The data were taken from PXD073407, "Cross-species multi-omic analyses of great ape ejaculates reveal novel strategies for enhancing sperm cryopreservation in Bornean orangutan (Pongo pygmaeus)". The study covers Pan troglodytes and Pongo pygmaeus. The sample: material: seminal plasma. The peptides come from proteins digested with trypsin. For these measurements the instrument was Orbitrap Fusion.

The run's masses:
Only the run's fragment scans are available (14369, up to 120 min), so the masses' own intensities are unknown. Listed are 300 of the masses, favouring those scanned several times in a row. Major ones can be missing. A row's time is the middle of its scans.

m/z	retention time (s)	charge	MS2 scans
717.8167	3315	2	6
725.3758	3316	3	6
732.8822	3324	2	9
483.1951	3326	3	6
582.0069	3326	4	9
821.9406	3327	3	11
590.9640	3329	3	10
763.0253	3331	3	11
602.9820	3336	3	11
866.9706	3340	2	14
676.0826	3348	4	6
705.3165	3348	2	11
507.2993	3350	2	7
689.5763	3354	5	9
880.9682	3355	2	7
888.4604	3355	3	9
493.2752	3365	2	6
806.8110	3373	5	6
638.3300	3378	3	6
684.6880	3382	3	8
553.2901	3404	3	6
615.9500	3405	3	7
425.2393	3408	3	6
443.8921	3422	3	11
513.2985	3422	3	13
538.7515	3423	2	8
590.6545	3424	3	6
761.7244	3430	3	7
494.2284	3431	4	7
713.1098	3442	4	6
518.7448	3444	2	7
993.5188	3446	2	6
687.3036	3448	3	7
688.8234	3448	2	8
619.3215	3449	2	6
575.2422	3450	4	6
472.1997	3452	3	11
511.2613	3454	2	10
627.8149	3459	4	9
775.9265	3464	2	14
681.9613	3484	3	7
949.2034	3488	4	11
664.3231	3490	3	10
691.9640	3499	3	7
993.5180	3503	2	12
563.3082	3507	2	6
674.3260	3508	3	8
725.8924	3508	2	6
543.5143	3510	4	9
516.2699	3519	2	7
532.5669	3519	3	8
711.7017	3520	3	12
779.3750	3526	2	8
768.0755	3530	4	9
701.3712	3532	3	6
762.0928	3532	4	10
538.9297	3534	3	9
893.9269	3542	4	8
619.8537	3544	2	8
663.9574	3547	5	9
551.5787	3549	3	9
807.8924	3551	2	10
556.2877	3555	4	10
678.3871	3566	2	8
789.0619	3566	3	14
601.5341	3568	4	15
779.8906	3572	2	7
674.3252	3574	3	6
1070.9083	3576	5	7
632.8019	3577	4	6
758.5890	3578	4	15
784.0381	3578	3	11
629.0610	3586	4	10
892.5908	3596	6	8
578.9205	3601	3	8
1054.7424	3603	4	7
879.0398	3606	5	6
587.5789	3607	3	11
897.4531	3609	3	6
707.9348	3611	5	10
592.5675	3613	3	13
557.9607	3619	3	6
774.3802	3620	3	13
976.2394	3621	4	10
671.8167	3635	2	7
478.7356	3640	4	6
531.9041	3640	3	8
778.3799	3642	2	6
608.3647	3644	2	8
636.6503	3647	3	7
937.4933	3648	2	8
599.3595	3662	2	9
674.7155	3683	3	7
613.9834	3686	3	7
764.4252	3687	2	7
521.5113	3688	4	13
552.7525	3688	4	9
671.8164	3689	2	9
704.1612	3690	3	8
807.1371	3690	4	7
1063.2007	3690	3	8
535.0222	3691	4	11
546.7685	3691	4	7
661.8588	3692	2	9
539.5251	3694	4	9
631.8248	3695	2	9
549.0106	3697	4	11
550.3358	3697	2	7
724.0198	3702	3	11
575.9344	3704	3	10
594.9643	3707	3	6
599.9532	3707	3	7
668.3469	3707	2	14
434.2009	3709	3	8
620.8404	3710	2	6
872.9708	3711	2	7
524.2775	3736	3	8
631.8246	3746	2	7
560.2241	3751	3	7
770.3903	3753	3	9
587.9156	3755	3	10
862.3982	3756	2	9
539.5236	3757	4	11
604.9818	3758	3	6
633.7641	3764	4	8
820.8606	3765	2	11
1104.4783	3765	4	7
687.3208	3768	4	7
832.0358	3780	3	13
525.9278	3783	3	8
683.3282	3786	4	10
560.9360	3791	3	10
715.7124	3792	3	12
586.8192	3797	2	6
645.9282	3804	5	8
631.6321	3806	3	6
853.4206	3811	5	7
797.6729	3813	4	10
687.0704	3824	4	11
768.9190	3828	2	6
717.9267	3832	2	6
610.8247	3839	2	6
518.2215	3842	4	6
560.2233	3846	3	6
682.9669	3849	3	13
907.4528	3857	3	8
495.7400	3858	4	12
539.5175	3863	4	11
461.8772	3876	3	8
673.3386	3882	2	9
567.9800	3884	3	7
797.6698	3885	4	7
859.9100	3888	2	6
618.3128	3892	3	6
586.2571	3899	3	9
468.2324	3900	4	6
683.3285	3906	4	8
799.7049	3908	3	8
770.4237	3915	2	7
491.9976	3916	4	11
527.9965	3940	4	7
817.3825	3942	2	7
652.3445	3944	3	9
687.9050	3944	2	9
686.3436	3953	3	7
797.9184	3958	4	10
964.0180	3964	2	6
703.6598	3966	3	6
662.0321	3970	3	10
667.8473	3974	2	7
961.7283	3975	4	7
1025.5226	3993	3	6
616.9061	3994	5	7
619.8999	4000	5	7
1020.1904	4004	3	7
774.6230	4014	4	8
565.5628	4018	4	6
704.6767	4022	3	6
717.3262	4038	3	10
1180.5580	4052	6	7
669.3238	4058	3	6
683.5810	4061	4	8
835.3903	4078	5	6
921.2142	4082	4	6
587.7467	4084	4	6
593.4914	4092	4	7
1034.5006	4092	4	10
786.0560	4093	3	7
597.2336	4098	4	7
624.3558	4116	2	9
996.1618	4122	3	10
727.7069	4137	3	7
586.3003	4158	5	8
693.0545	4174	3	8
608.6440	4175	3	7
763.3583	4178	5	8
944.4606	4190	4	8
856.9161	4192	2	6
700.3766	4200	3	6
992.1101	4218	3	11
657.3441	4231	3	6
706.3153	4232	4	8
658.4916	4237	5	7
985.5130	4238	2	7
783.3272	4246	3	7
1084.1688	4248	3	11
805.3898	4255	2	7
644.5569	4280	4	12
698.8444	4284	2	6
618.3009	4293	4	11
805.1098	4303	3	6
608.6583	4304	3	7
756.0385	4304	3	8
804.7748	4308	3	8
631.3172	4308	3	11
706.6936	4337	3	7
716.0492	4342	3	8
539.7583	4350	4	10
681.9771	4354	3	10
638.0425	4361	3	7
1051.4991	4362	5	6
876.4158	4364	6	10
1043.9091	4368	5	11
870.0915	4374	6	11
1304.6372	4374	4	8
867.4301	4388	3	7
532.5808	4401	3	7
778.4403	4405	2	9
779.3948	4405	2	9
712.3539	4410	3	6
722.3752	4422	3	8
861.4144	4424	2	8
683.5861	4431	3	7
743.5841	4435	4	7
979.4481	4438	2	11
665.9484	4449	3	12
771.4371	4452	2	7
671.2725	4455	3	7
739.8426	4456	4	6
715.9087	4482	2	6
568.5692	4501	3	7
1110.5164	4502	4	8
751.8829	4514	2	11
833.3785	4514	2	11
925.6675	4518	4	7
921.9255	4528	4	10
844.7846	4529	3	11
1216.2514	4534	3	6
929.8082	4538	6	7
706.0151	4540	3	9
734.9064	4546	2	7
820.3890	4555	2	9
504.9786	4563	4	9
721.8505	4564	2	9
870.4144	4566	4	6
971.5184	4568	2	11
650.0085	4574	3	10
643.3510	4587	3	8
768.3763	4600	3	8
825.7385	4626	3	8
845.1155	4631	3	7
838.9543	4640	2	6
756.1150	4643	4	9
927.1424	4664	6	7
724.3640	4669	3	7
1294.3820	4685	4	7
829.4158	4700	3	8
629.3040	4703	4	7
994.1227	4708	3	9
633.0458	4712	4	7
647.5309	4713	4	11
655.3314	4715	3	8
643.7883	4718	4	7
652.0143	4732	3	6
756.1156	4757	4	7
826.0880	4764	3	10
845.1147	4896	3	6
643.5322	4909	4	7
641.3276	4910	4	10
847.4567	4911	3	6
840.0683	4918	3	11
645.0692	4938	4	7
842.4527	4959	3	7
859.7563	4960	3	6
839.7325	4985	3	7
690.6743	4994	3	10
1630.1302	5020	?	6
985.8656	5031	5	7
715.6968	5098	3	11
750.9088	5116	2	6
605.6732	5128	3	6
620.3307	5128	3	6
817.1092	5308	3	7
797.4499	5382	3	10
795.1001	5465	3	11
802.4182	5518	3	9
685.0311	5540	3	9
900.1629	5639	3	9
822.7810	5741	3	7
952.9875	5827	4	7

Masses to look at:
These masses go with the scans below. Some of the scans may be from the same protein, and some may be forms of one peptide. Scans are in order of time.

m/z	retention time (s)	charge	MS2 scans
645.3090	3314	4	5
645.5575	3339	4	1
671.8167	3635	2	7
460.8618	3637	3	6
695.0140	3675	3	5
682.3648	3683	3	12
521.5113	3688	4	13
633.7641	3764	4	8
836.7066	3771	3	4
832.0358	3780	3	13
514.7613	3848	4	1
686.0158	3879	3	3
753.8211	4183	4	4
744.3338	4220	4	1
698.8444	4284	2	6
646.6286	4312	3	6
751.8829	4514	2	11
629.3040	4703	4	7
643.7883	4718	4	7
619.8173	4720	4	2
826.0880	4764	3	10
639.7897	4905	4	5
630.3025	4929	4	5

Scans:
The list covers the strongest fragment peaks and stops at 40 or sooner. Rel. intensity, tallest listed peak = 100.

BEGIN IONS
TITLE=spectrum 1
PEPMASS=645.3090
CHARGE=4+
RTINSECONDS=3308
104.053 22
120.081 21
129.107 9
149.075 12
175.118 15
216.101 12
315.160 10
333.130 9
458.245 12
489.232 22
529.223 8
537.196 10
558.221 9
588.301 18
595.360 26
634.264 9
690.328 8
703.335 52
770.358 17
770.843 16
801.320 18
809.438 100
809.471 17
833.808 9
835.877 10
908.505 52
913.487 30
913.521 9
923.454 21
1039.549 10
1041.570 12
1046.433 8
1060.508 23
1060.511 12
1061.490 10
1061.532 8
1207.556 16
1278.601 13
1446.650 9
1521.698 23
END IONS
Assignment: LVRPEVDVMC(+57.02)TAFHDNEGTFLK
Estimated probability: 90%
Runners-up: none close
Source protein: Albumin (ALB, H2RBT1)
Peak annotations:
- 923.454: y8
- 1060.508: y9
- 1207.556: y10
- 1278.601: y11
- 690.328: y12²⁺
- 770.358: y13²⁺
- 835.877: y14²⁺
- 595.360: b5
- 809.438: b7
- 908.505: b8
- 1039.549: b9
- 1521.698: y13-H2O
- 104.053: immonium M
- 120.081: immonium F

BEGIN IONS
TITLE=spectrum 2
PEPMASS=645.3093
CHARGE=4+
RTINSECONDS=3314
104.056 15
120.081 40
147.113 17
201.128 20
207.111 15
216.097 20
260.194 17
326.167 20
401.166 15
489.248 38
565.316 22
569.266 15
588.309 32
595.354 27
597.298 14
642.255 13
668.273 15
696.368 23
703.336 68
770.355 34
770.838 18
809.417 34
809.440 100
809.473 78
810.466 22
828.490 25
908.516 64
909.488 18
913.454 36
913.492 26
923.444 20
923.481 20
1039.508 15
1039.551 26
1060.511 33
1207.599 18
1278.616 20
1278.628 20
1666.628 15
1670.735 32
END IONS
Same precursor as scan 1 and at about the same time. The peaks in common include that scan's b5, b7, b8, b9, y8, y9, y11 and y13²⁺.
Assignment: LVRPEVDVMC(+57.02)TAFHDNEGTFLK
Estimated probability: 90%
Runners-up: none close
Source protein: Albumin (ALB, H2RBT1)
Peak annotations:
- 147.113: y1
- 260.194: y2
- 923.444: y8
- 1060.511: y9
- 1278.616: y11
- 770.355: y13²⁺
- 1670.735: y14
- 595.354: b5
- 809.440: b7
- 908.516: b8
- 1039.551: b9
- 120.081: immonium F

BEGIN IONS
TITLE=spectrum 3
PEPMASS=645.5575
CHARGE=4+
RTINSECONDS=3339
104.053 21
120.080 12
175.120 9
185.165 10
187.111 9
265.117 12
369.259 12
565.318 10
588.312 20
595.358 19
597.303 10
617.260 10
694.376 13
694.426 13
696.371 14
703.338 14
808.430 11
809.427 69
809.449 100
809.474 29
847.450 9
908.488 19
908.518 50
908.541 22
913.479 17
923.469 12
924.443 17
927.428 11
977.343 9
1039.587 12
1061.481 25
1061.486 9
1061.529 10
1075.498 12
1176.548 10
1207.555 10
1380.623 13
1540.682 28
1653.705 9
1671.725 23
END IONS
Against scan 2, the neutral mass is about 0.99 Da heavier. The peaks in common include that scan's b5, b7 and b8. Moved by the same mass: scan 2's y8 to 924.443, y9 to 1061.486, y14 to 1671.725.
Assignment: LVRPEVDVMC(+57.02)TAFHDN(+0.98)EGTFLK
Estimated probability: 80%
Runners-up: none close
Source protein: Albumin (ALB, H2RBT1), if the peptide is right
Peak annotations:
- 694.376: y6
- 924.443: y8
- 1061.486: y9
- 1380.623: y12
- 1540.682: y13
- 1671.725: y14
- 369.259: b3
- 595.358: b5
- 694.426: b6
- 809.449: b7
- 908.518: b8
- 1653.705: y14-H2O
- 185.165: a2
- 104.053: immonium M
- 120.080: immonium F

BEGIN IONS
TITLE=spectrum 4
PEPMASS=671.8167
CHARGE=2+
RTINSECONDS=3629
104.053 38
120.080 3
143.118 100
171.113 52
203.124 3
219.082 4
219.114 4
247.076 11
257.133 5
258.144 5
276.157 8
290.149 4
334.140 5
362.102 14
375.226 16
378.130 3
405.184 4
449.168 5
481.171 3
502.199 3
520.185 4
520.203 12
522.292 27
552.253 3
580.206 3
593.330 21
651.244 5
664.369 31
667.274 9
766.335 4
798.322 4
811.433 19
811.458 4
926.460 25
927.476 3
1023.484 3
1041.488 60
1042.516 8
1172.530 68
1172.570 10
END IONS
Assignment: AVMDDFAAFVEK
Estimated probability: 99%
Runners-up: none close
Source protein: Albumin (ALB, H2RBT1)
Peak annotations:
- 276.157: y2
- 375.226: y3
- 522.292: y4
- 593.330: y5
- 664.369: y6
- 811.433: y7
- 926.460: y8
- 1041.488: y9
- 1172.530: y10
- 171.113: b2
- 258.144: y2-H2O
- 1023.484: y9-H2O
- 143.118: a2
- 219.082: int. MD-CO
- 219.114: int. FA
- 247.076: int. MD
- 290.149: int. FAA
- 334.140: int. DFA
- 362.102: int. MDD
- 378.130: int. DDF
- 449.168: int. DDFA
- 104.053: immonium M
- 120.080: immonium F

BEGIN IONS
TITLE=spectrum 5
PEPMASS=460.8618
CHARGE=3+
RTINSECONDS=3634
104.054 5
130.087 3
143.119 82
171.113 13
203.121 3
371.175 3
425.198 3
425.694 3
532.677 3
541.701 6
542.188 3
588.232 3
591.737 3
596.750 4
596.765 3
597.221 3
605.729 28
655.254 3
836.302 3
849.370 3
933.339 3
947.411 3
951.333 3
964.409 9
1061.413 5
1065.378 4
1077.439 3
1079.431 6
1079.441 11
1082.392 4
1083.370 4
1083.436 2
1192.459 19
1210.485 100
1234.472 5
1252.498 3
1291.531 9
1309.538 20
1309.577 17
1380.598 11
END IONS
Against scan 4, this peptide measures about 37.94 Da heavier. Shared peaks include scan 4's b2. Shifted by that mass: scan 4's y7 to 849.370, y8 to 964.409, y9 to 1079.431, y10 to 1210.485.
Assignment: AVMDDFAAFVEK and a calcium ion in place of two protons (+37.947 Da), position not fixed by the fragments
Estimated probability: 90%
Runners-up: none close
Source protein: Albumin (ALB, H2RBT1)
Peak annotations:
- 849.370: y7
- 425.198: y7²⁺
- 964.409: y8
- 1079.431: y9
- 1210.485: y10
- 1309.538: y11
- 171.113: b2
- 1234.472: b11
- 130.087: y1-NH3
- 1061.413: y9-H2O
- 1192.459: y10-H2O
- 597.221: y10-NH3²⁺
- 1291.531: y11-H2O
- 143.119: a2
- 104.054: immonium M

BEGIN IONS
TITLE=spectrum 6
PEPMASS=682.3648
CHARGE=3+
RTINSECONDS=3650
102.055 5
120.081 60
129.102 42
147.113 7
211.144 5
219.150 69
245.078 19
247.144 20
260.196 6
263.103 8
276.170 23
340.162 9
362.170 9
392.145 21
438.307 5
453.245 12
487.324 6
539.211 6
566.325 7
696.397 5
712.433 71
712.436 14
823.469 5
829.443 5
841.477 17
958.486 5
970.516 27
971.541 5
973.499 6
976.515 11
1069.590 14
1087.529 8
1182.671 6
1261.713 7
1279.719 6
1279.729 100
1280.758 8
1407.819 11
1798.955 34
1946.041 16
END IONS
Assignment: VFDEFKPLVEEPQNLIK
Estimated probability: 99%
Runners-up: none close
Source protein: Albumin (ALB, H2RBT1)
Peak annotations:
- 147.113: y1
- 260.196: y2
- 487.324: y4
- 712.436: y6
- 841.477: y7
- 970.516: y8
- 1069.590: y9
- 1182.671: y10
- 1279.729: y11
- 1407.819: y12
- 1798.955: y15
- 1946.041: y16
- 247.144: b2
- 362.170: b3
- 976.515: b8
- 129.102: y1-H2O
- 823.469: y7-H2O
- 1261.713: y11-H2O
- 219.150: a2
- 211.144: int. PL
- 245.078: int. DE
- 263.103: int. FD
- 276.170: int. FK
- 340.162: int. PQN
- 392.145: int. FDE
- 438.307: int. KPLV
- 453.245: int. PQNL
- 539.211: int. FDEF
- 566.325: int. PQNLI
- 102.055: immonium E
- 120.081: immonium F

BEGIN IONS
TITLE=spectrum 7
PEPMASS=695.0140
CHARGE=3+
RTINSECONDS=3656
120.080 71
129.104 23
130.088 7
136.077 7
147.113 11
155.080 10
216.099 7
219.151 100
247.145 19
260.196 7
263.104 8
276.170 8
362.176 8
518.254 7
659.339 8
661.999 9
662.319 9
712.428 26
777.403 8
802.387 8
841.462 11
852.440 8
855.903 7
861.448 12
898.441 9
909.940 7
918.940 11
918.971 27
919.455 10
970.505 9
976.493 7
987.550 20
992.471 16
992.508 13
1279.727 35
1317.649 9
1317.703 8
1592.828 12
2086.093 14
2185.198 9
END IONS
Assignment: unknown

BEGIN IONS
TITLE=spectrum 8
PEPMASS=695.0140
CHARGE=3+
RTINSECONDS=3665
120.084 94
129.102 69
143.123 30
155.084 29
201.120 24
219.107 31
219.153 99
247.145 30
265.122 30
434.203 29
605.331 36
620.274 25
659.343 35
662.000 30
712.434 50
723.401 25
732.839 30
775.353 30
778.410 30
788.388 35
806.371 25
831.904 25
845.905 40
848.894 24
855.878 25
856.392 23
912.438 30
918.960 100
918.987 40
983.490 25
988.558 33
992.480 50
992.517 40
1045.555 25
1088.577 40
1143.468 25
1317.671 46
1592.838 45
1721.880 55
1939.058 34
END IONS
Compared with scan 6, the neutral mass is about 37.95 Da heavier. Shared peaks include scan 6's b2 and y6. Moved by the same mass: scan 6's y11 to 1317.671.
Assignment: VFDEFKPLVEEPQNLIK, carrying a potassium ion in place of a proton (+37.956 Da) at an undetermined site
Estimated probability: 90%
Runners-up: none close
Source protein: Albumin (ALB, H2RBT1)
Peak annotations:
- 712.434: y6
- 1317.671: y11
- 659.343: y11²⁺
- 723.401: y12²⁺
- 1592.838: y13
- 1721.880: y14
- 918.960: y15²⁺
- 992.480: y16²⁺
- 662.000: y16³⁺
- 247.145: b2
- 855.878: b14²⁺
- 912.438: b15²⁺
- 129.102: y1-H2O
- 983.490: y16-H2O²⁺
- 620.274: b5-H2O
- 219.153: a2

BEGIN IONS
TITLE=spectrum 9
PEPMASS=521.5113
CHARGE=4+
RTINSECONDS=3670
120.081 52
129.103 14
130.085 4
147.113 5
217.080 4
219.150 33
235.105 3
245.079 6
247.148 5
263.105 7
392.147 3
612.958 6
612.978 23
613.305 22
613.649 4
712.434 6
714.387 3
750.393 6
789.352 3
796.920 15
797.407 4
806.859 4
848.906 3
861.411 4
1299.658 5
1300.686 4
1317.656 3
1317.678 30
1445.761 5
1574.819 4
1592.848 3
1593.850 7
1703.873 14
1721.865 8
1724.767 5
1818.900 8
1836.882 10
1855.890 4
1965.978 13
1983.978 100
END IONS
Against scan 6, this peptide measures about 37.94 Da heavier. Recurring here: scan 6's b2, y1 and y6. Moved by the same mass: that scan's y11 to 1317.678, y12 to 1445.761, y15 to 1836.882, y16 to 1983.978.
Assignment: VFDEFKPLVEEPQNLIK + a calcium ion in place of two protons (+37.947 Da) (site open)
Estimated probability: 90%
Runners-up: none close
Source protein: Albumin (ALB, H2RBT1)
Peak annotations:
- 147.113: y1
- 712.434: y6
- 1317.678: y11
- 1445.761: y12
- 1592.848: y13
- 796.920: y13²⁺
- 1721.865: y14
- 1836.882: y15
- 612.978: y15³⁺
- 1983.978: y16
- 247.148: b2
- 129.103: y1-H2O
- 130.085: y1-NH3
- 861.411: y7-H2O
- 1299.658: y11-H2O
- 714.387: y12-H2O²⁺
- 1574.819: y13-H2O
- 1703.873: y14-H2O
- 1818.900: y15-H2O
- 1965.978: y16-H2O
- 219.150: a2
- 217.080: int. DE-CO
- 245.079: int. DE
- 263.105: int. FD
- 392.147: int. FDE
- 120.081: immonium F

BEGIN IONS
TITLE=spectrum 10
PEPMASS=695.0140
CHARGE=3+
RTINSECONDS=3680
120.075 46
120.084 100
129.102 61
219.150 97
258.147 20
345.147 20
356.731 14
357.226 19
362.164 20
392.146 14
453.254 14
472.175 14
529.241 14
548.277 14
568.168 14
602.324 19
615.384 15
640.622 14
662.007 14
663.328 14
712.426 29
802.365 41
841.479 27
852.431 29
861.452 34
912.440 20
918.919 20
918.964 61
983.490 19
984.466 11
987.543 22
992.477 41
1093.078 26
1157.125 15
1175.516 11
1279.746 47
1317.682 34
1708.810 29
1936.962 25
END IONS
Same precursor as scan 8 and at about the same time. A modification may sit on another residue here, which would move the fragments between the two sites. Recurring here: scan 8's b15²⁺, y6, y15²⁺ and y16²⁺.
Assignment: VFDEFKPLVEEPQNLIK plus a potassium ion in place of a proton (+37.956 Da), site not determined
Estimated probability: 90%
Runners-up: none close
Source protein: Albumin (ALB, H2RBT1)
Peak annotations:
- 615.384: y5
- 712.426: y6
- 841.479: y7
- 1279.746: y11
- 861.452: y14²⁺
- 918.964: y15²⁺
- 992.477: y16²⁺
- 362.164: b3
- 912.440: b15²⁺
- 1936.962: b16
- 129.102: y1-H2O
- 852.431: y14-H2O²⁺
- 983.490: y16-H2O²⁺
- 548.277: b9-H2O²⁺
- 219.150: a2
- 120.084: immonium F

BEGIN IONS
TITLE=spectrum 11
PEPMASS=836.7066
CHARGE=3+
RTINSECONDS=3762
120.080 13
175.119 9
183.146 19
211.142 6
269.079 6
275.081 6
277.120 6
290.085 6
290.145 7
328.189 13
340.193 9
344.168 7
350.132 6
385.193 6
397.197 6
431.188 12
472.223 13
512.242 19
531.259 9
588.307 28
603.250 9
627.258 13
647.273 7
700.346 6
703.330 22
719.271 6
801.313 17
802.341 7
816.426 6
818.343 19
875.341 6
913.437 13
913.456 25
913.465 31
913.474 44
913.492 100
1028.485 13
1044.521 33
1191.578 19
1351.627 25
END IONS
Assignment: TNTNVNC(+71.04)PIEC(+57.02)FMPLDVQADR
Estimated probability: 70%
Runners-up: none close
Source protein: Fibronectin (FN1, A0A6D2WFV4), if the peptide is right
Peak annotations:
- 175.119: y1
- 290.145: y2
- 588.307: y5
- 703.330: y6
- 816.426: y7
- 913.474: y8
- 1044.521: y9
- 1191.578: y10
- 1351.627: y11
- 431.188: b4
- 818.343: b7
- 1028.485: b9
- 472.223: y4-NH3
- 512.242: b5-H2O
- 801.313: b7-NH3
- 211.142: int. PI
- 328.189: int. LDV
- 385.193: int. C(+71.04)PI
- 120.080: immonium F

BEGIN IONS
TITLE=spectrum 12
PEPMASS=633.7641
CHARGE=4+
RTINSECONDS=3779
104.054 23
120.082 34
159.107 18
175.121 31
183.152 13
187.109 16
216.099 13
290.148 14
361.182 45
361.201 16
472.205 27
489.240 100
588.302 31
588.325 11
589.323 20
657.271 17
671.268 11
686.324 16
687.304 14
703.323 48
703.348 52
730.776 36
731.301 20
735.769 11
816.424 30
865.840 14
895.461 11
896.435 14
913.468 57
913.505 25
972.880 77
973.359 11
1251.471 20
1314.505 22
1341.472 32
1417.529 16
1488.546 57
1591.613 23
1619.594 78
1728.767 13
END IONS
Assignment: TNTNVNC(+57.02)PIEC(+57.02)FMPLDVQADR + a calcium ion in place of two protons (+37.947 Da) (site open)
Estimated probability: 90%
Runners-up: none close
Source protein: Fibronectin (FN1, A0A6D2WFV4)
Peak annotations:
- 175.121: y1
- 290.148: y2
- 361.182: y3
- 489.240: y4
- 588.302: y5
- 703.348: y6
- 816.424: y7
- 913.468: y8
- 1728.767: y14
- 216.099: b2
- 1341.472: b11
- 1488.546: b12
- 1619.594: b13
- 895.461: y8-H2O
- 896.435: y8-NH3
- 104.054: immonium M
- 120.082: immonium F

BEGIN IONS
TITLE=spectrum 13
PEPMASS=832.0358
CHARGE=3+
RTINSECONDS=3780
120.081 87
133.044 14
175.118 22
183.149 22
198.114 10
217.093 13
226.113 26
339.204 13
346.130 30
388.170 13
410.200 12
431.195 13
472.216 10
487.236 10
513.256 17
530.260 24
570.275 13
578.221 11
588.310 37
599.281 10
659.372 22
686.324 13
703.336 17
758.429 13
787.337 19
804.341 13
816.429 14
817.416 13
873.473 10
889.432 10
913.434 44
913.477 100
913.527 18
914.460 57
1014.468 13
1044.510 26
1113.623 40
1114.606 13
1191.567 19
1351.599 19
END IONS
Compared with scan 12, the neutral mass is about 37.94 Da lighter. The peaks in common include that scan's y1, y5, y6, y7 and y8.
Assignment: TNTNVNC(+57.02)PIEC(+57.02)FMPLDVQADR
Estimated probability: 99%
Runners-up: none close
Source protein: Fibronectin (FN1, A0A6D2WFV4)
Peak annotations:
- 175.118: y1
- 588.310: y5
- 703.336: y6
- 816.429: y7
- 913.477: y8
- 1044.510: y9
- 1191.567: y10
- 1351.599: y11
- 431.195: b4
- 530.260: b5
- 804.341: b7
- 1014.468: b9
- 472.216: y4-NH3
- 120.081: immonium F
- 133.044: immonium C(cam)

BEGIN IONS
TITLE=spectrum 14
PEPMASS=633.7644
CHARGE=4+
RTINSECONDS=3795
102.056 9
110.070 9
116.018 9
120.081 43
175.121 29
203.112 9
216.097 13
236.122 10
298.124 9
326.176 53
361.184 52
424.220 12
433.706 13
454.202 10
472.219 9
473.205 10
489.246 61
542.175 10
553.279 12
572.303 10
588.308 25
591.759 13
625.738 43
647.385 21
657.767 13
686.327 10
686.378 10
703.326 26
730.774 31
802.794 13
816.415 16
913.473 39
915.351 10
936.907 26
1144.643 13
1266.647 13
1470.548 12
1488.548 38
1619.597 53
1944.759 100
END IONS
Assignment: TNTNVNC(+57.02)PIEC(+57.02)FMPLDVQADR, carrying a calcium ion in place of two protons (+37.947 Da) at an undetermined site
Estimated probability: 40%
Runners-up: none close
Source protein: Fibronectin (FN1, A0A6D2WFV4), if the peptide is right
Peak annotations:
- 175.121: y1
- 361.184: y3
- 489.246: y4
- 588.308: y5
- 703.326: y6
- 816.415: y7
- 913.473: y8
- 216.097: b2
- 1488.548: b12
- 1619.597: b13
- 1944.759: b16
- 472.219: y4-NH3
- 236.122: y4-H2O²⁺
- 1470.548: b12-H2O
- 120.081: immonium F

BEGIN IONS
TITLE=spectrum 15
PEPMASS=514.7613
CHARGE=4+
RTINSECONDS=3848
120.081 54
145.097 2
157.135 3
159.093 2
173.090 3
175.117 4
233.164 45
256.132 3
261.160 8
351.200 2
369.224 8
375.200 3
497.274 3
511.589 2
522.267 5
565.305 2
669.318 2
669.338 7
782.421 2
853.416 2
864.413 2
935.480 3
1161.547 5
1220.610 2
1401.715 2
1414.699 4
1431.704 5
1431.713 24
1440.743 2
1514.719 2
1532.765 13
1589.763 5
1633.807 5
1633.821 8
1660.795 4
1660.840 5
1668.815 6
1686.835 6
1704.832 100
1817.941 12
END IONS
Assignment: RHPYFYAPELLFFAER
Estimated probability: 90%
Runners-up: none close
Source protein: Albumin (ALB, H2RBT1)
Peak annotations:
- 175.117: y1
- 375.200: y3
- 522.267: y4
- 669.338: y5
- 782.421: y6
- 864.413: b6
- 1161.547: b9
- 120.081: immonium F

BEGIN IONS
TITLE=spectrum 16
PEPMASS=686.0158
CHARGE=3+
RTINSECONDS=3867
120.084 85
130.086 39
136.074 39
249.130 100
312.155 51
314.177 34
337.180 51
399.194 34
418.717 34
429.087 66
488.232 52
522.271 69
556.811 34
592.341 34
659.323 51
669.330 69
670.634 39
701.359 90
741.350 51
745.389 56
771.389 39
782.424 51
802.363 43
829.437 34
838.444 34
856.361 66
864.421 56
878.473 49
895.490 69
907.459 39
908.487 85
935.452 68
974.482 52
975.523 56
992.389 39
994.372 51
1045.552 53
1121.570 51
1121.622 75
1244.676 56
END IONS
Same neutral mass as scan 15, in a different charge state and at about the same time. Shared peaks include that scan's b6, y4, y5 and y6.
Assignment: RHPYFYAPELLFFAER
Estimated probability: 90%
Runners-up: none close
Source protein: Albumin (ALB, H2RBT1)
Peak annotations:
- 522.271: y4
- 669.330: y5
- 782.424: y6
- 895.490: y7
- 1121.622: y9
- 701.359: b5
- 864.421: b6
- 935.452: b7
- 878.473: y7-NH3
- 907.459: a7
- 120.084: immonium F
- 136.074: immonium Y

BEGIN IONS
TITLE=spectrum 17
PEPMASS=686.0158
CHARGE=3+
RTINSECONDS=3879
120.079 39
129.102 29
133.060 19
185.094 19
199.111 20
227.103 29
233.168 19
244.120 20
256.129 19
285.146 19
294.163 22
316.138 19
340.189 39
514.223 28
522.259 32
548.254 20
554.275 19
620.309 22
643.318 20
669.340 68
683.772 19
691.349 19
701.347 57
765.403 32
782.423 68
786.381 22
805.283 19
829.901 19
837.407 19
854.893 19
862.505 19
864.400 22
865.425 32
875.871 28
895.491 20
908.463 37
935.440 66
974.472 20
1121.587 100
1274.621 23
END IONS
The same precursor as scan 16 and at about the same time. Recurring here: that scan's b5, b7, y4, y5, y6 and y7.
Assignment: RHPYFYAPELLFFAER
Estimated probability: 99%
Runners-up: none close
Source protein: Albumin (ALB, H2RBT1)
Peak annotations:
- 522.259: y4
- 669.340: y5
- 782.423: y6
- 895.491: y7
- 1121.587: y9
- 294.163: b2
- 554.275: b4
- 701.347: b5
- 864.400: b6
- 935.440: b7
- 1274.621: b10
- 120.079: immonium F

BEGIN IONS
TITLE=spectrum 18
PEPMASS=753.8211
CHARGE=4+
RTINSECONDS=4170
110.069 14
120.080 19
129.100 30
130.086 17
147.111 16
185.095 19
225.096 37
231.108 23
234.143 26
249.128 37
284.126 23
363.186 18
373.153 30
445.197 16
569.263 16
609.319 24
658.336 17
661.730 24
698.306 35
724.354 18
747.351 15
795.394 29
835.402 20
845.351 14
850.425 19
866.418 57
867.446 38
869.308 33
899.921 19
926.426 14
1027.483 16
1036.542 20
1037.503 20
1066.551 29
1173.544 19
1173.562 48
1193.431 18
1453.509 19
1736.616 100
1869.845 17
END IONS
Assignment: SHC(+57.02)IAEVENDEMPADLPSLAADFVESK and a calcium ion in place of two protons (+37.947 Da), position not fixed by the fragments
Estimated probability: 45%
Runners-up: SHC(+57.02)LAEVENDEMPADLPSLAADFVESK with a calcium ion in place of two protons (+37.947 Da); the site is not settled - 45%
Mass alone cannot separate the I and L versions.
Source protein: Albumin (ALB, H2RBT1)
Peak annotations under the best match:
- 147.111: y1
- 234.143: y2
- 363.186: y3
- 609.319: y5
- 724.354: y6
- 795.394: y7
- 866.418: y8
- 1066.551: y10
- 225.096: b2
- 698.306: b6
- 1193.431: b10
- 661.730: b11²⁺
- 1453.509: b12
- 1736.616: b15
- 130.086: y1-NH3
- 110.069: immonium H
- 120.080: immonium F

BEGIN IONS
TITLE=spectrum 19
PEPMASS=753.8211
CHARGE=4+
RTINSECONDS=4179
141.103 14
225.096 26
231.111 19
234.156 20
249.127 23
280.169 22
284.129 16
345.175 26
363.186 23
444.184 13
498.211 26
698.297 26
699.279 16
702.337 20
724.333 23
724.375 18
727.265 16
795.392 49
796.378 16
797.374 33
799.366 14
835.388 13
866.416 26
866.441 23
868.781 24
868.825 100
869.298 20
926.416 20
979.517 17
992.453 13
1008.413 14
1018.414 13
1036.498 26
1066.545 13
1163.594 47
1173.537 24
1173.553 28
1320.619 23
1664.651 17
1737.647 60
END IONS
Assignment: SHC(+57.02)IAEVENDEMPADLPSLAADFVESK plus a calcium ion in place of two protons (+37.947 Da), site not determined
Estimated probability: 45%
Runners-up: SHC(+57.02)LAEVENDEMPADLPSLAADFVESK plus a calcium ion in place of two protons (+37.947 Da), site not determined - 45%
Mass alone cannot separate the I and L versions.
Source protein: Albumin (ALB, H2RBT1)
Peak annotations under the best match:
- 363.186: y3
- 795.392: y7
- 866.416: y8
- 979.517: y9
- 1066.545: y10
- 1163.594: y11
- 225.096: b2
- 498.211: b4
- 698.297: b6
- 797.374: b7
- 926.416: b8
- 727.265: b12²⁺
- 868.825: b15²⁺
- 345.175: y3-H2O
- 1008.413: b18-H2O²⁺

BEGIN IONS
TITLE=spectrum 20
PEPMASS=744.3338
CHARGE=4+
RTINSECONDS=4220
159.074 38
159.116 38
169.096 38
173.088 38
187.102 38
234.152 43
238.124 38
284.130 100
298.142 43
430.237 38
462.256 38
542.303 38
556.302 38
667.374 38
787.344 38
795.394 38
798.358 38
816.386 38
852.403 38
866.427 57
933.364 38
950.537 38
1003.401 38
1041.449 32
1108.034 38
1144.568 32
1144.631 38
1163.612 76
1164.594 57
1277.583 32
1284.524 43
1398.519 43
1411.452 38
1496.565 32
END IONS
Assignment: SHC(+57.02)IAEVENDEMPADLPSLAADFVESK
Estimated probability: 30%
Runners-up: SHC(+57.02)LAEVENDEMPADLPSLAADFVESK - 30%
Mass alone cannot separate the I and L versions.
Source protein: Albumin (ALB, H2RBT1), if the peptide is right
Peak annotations under the best match:
- 462.256: y4
- 795.394: y7
- 866.427: y8
- 1163.612: y11
- 1284.524: b11
- 1398.519: b12-NH3

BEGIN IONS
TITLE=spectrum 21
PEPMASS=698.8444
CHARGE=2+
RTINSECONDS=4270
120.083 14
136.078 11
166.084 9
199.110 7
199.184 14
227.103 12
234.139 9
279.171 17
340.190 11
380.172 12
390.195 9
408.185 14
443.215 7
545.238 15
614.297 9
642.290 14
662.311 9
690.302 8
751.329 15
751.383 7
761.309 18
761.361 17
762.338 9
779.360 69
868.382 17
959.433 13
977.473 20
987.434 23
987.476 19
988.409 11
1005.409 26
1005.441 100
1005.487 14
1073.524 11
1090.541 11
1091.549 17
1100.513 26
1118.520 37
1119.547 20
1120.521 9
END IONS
Assignment: HPYFYAPELLF
Estimated probability: 85%
Runners-up: none close
Source protein: Albumin (ALB, H2RBT1)
Peak annotations:
- 166.084: y1
- 279.171: y2
- 545.238: b4
- 779.360: b6
- 1005.441: b8
- 1118.520: b9
- 380.172: b3-H2O
- 690.302: b5-H2O
- 987.434: b8-H2O
- 1100.513: b9-H2O
- 227.103: int. PE
- 642.290: int. PYFYA
- 120.083: immonium F
- 136.078: immonium Y

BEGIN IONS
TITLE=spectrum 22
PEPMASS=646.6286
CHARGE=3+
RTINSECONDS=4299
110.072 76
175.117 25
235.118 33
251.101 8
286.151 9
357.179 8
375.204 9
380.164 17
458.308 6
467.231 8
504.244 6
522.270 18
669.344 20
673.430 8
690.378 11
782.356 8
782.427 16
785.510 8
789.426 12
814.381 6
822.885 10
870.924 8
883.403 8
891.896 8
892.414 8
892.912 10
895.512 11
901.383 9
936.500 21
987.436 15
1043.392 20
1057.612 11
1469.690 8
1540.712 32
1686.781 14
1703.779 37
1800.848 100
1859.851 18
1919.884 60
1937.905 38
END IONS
Compared with scan 15, this peptide measures about 118.15 Da lighter. The peaks in common include scan 15's y1, y3, y4, y5 and y6. Moved by the same mass: that scan's b9 to 1043.392 (b8 here).
Assignment: HPYFYAPELLFFAER + a calcium ion in place of two protons (+37.947 Da) (site open)
Estimated probability: 90%
Runners-up: none close
Source protein: Albumin (ALB, H2RBT1)
Peak annotations:
- 175.117: y1
- 375.204: y3
- 522.270: y4
- 669.344: y5
- 782.427: y6
- 895.512: y7
- 1540.712: y12
- 1703.779: y13
- 1800.848: y14
- 235.118: b2
- 1043.392: b8
- 782.356: b12²⁺
- 286.151: y2-H2O
- 1686.781: y13-NH3
- 891.896: y14-H2O²⁺
- 892.414: y14-NH3²⁺
- 380.164: b3-H2O
- 1937.905: precursor
- 110.072: immonium H
- 892.912: y14-NH3²⁺+i

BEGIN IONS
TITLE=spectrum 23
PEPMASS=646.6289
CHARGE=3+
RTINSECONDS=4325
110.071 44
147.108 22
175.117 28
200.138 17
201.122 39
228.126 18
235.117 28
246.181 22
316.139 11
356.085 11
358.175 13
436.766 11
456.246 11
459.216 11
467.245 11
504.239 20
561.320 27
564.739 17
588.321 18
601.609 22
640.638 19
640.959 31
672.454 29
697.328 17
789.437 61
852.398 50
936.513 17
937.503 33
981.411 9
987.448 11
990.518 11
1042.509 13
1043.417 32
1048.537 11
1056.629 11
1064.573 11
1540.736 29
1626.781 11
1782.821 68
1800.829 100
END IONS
Assignment: not identified

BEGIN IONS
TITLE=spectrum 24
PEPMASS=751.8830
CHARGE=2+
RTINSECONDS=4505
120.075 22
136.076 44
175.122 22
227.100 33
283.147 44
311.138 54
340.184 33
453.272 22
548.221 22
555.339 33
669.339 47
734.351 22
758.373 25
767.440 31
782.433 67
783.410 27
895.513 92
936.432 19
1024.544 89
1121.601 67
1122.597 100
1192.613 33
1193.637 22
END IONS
Relative to scan 15, the neutral mass is about 553.26 Da lighter. Recurring here: scan 15's y1, y5 and y6.
Assignment: FYAPELLFFAER
Estimated probability: 99%
Runners-up: none close
Source protein: Albumin (ALB, H2RBT1)
Peak annotations:
- 175.122: y1
- 669.339: y5
- 782.433: y6
- 895.513: y7
- 1024.544: y8
- 1121.601: y9
- 1192.613: y10
- 311.138: b2
- 283.147: a2
- 453.272: int. PELL
- 136.076: immonium Y

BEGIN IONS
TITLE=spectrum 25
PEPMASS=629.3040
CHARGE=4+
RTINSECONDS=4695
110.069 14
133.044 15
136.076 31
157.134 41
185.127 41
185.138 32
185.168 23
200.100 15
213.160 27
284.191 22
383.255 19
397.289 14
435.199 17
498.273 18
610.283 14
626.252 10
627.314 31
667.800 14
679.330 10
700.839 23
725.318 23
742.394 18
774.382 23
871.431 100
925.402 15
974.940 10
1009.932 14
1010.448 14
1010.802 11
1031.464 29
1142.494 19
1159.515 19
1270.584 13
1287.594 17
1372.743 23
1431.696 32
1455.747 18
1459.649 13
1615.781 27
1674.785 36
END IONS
Assignment: not identified

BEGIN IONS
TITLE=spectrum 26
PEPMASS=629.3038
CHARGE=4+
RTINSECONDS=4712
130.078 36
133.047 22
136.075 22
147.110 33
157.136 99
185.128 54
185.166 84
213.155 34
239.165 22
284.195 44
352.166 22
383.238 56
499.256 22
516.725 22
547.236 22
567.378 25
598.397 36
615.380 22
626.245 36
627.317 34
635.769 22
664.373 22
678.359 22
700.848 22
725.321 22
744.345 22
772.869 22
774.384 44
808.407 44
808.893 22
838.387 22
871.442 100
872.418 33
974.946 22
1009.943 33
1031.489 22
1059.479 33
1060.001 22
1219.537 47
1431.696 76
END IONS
Assignment: unassigned

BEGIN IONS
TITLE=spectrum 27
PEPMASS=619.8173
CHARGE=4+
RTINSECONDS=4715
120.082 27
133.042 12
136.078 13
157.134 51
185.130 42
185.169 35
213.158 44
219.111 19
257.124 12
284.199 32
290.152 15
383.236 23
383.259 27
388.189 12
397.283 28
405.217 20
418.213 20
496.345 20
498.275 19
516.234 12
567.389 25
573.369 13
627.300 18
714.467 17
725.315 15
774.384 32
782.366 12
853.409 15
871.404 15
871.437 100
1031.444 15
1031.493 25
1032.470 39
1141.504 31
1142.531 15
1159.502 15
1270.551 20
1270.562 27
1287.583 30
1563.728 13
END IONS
Assignment: ALVLVAFAQYLQQC(+57.02)PFEDHVK
Estimated probability: 99%
Runners-up: none close
Source protein: Albumin (ALB, H2RBT1)
Peak annotations:
- 383.236: y3
- 498.275: y4
- 627.300: y5
- 774.384: y6
- 871.437: y7
- 1031.444: y8
- 516.234: y8²⁺
- 1159.502: y9
- 1287.583: y10
- 1563.728: y12
- 782.366: y12²⁺
- 185.130: b2
- 284.199: b3
- 397.283: b4
- 496.345: b5
- 567.389: b6
- 714.467: b7
- 853.409: y7-H2O
- 1141.504: y9-H2O
- 1270.551: y10-NH3
- 1031.493: y17-H2O²⁺
- 157.134: a2
- 219.111: int. AF
- 257.124: int. QQ
- 290.152: int. AFA
- 405.217: int. QYL
- 120.082: immonium F
- 133.042: immonium C(cam)
- 136.078: immonium Y

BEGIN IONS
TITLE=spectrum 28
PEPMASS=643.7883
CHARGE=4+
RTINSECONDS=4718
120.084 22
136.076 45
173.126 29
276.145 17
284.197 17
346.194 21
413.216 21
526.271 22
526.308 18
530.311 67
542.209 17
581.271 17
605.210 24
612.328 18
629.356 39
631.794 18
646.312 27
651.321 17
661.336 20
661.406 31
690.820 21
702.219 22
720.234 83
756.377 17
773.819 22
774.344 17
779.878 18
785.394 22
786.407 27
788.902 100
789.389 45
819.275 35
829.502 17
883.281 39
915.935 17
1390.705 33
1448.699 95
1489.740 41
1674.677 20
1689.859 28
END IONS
Assignment: no reliable match

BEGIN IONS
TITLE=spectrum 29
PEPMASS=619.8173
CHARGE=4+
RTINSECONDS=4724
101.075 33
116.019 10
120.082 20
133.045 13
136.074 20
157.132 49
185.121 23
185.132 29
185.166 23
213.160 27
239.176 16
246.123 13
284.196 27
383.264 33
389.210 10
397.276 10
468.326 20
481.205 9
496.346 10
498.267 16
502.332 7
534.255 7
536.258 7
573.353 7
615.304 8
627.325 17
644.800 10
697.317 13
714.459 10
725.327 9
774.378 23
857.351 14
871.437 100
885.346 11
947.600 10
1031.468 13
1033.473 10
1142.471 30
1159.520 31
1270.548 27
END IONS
Same precursor as scan 27 and at about the same time. The peaks in common include that scan's b3, b4, b5, b7, y4, y6, y7 and y9.
Assignment: ALVLVAFAQYLQQC(+57.02)PFEDHVK
Estimated probability: 90%
Runners-up: none close
Source protein: Albumin (ALB, H2RBT1)
Peak annotations:
- 498.267: y4
- 774.378: y6
- 871.437: y7
- 1031.468: y8
- 1159.520: y9
- 284.196: b3
- 397.276: b4
- 496.346: b5
- 714.459: b7
- 1142.471: y9-NH3
- 1270.548: y10-NH3
- 157.132: a2
- 185.166: int. LV-CO
- 213.160: int. LV
- 383.264: int. VLVA
- 481.205: int. EDHV
- 725.327: int. PFEDHV
- 120.082: immonium F
- 133.045: immonium C(cam)
- 136.074: immonium Y

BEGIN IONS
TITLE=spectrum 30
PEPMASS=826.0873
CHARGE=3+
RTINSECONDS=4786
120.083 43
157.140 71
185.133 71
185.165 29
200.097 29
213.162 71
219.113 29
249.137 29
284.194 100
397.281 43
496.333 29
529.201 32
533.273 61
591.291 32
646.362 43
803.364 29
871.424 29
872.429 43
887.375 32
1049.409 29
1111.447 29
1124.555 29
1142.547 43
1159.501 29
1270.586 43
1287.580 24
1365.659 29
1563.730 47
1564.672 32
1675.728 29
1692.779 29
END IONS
The same neutral mass as scan 27, in a different charge state. Shared peaks include that scan's b3, b4, y7, y9, y10 and y12.
Assignment: ALVLVAFAQYLQQC(+57.02)PFEDHVK
Estimated probability: 90%
Runners-up: none close
Source protein: Albumin (ALB, H2RBT1)
Peak annotations:
- 871.424: y7
- 1159.501: y9
- 1287.580: y10
- 1563.730: y12
- 284.194: b3
- 397.281: b4
- 529.201: int. FEDH
- 533.273: int. QYLQ
- 120.083: immonium F

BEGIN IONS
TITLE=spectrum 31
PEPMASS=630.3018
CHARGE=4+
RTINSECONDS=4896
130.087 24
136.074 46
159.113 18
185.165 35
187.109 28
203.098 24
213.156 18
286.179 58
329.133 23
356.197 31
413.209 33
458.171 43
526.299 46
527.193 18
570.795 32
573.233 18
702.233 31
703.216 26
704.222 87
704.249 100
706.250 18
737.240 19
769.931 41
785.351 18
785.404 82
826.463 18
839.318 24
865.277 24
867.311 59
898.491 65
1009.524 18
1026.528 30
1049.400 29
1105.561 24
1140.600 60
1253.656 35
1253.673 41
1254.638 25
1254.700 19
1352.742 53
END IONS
Assignment: MPC(+57.02)AEDYLSVVLNQLC(+57.02)VLHEK
Estimated probability: 99%
Runners-up: none close
Source protein: Albumin (ALB, H2RBT1)
Peak annotations:
- 413.209: y3
- 526.299: y4
- 785.404: y6
- 898.491: y7
- 1026.528: y8
- 1140.600: y9
- 570.795: y9²⁺
- 1253.673: y10
- 1352.742: y11
- 769.931: y13²⁺
- 826.463: y14²⁺
- 704.249: b6
- 867.311: b7
- 130.087: y1-NH3
- 1009.524: y8-NH3
- 1049.400: b9-H2O
- 159.113: int. SV-CO
- 187.109: int. SV
- 286.179: int. SVV
- 356.197: int. LNQ
- 458.171: int. PC(+57.02)AE
- 136.074: immonium Y

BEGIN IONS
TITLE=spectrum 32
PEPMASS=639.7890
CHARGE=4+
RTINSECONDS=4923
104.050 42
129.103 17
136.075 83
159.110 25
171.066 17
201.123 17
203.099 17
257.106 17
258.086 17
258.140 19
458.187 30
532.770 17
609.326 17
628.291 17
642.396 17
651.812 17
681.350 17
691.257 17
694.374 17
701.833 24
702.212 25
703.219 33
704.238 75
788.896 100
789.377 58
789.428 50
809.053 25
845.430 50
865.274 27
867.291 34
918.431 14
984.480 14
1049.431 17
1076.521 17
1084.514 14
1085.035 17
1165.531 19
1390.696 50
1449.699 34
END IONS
Assignment: MPC(+57.02)AEDYLSVVLNQLC(+57.02)VLHEK plus a calcium ion in place of two protons (+37.947 Da), site not determined
Estimated probability: 40%
Runners-up: none close
Source protein: Albumin (ALB, H2RBT1), if the peptide is right
Peak annotations:
- 1390.696: y11
- 788.896: y13²⁺
- 845.430: y14²⁺
- 984.480: y16²⁺
- 1084.514: y18²⁺
- 809.053: y20³⁺
- 704.238: b6
- 867.291: b7
- 129.103: y1-H2O
- 918.431: y7-H2O
- 201.123: int. LS
- 104.050: immonium M
- 136.075: immonium Y

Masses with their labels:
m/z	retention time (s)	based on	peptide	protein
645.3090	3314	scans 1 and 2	LVRPEVDVMC(+57.02)TAFHDNEGTFLK	ALB
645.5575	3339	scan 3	LVRPEVDVMC(+57.02)TAFHDN(+0.98)EGTFLK (uncertain)	ALB, if the peptide is right
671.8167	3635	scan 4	AVMDDFAAFVEK	ALB
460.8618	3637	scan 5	AVMDDFAAFVEK and a calcium ion in place of two protons (+37.947 Da), position not fixed by the fragments	ALB
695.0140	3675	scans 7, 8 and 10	VFDEFKPLVEEPQNLIK, carrying a potassium ion in place of a proton (+37.956 Da) at an undetermined site	ALB
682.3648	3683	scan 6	VFDEFKPLVEEPQNLIK	ALB
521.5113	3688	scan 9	VFDEFKPLVEEPQNLIK and a calcium ion in place of two protons (+37.947 Da), position not fixed by the fragments	ALB
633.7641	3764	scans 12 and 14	TNTNVNC(+57.02)PIEC(+57.02)FMPLDVQADR with a calcium ion in place of two protons (+37.947 Da); the site is not settled	FN1
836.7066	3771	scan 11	TNTNVNC(+71.04)PIEC(+57.02)FMPLDVQADR (uncertain)	FN1, if the peptide is right
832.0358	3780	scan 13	TNTNVNC(+57.02)PIEC(+57.02)FMPLDVQADR	FN1
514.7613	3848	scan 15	RHPYFYAPELLFFAER	ALB
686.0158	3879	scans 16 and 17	RHPYFYAPELLFFAER	ALB
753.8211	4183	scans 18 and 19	SHC(+57.02)IAEVENDEMPADLPSLAADFVESK with a calcium ion in place of two protons (+37.947 Da) (unlocalised) (I or L uncertain)	ALB
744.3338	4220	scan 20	SHC(+57.02)IAEVENDEMPADLPSLAADFVESK (only a guess)	ALB, if the peptide is right
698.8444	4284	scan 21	HPYFYAPELLF	ALB
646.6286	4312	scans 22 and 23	HPYFYAPELLFFAER with a calcium ion in place of two protons (+37.947 Da) (unlocalised)	ALB
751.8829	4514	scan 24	FYAPELLFFAER	ALB
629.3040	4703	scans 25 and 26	unassigned	-
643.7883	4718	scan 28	unassigned	-
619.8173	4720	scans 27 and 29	ALVLVAFAQYLQQC(+57.02)PFEDHVK	ALB
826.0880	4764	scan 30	ALVLVAFAQYLQQC(+57.02)PFEDHVK	ALB
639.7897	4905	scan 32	MPC(+57.02)AEDYLSVVLNQLC(+57.02)VLHEK and a calcium ion in place of two protons (+37.947 Da), position not fixed by the fragments (only a guess)	ALB, if the peptide is right
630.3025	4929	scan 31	MPC(+57.02)AEDYLSVVLNQLC(+57.02)VLHEK	ALB

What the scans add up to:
- Scans 1, 2, 4, 5, 6, 8, 9, 10, 15, 16, 17, 18, 19, 21, 22, 24, 27, 29, 30 and 31: 10 peptides of Albumin (ALB, H2RBT1). These scans cover residues 45-65, 139-160, 169-184, 311-337, 397-413, 470-490 and 570-581 of its 609 residues. Scans 3, 20 and 32 may belong here too.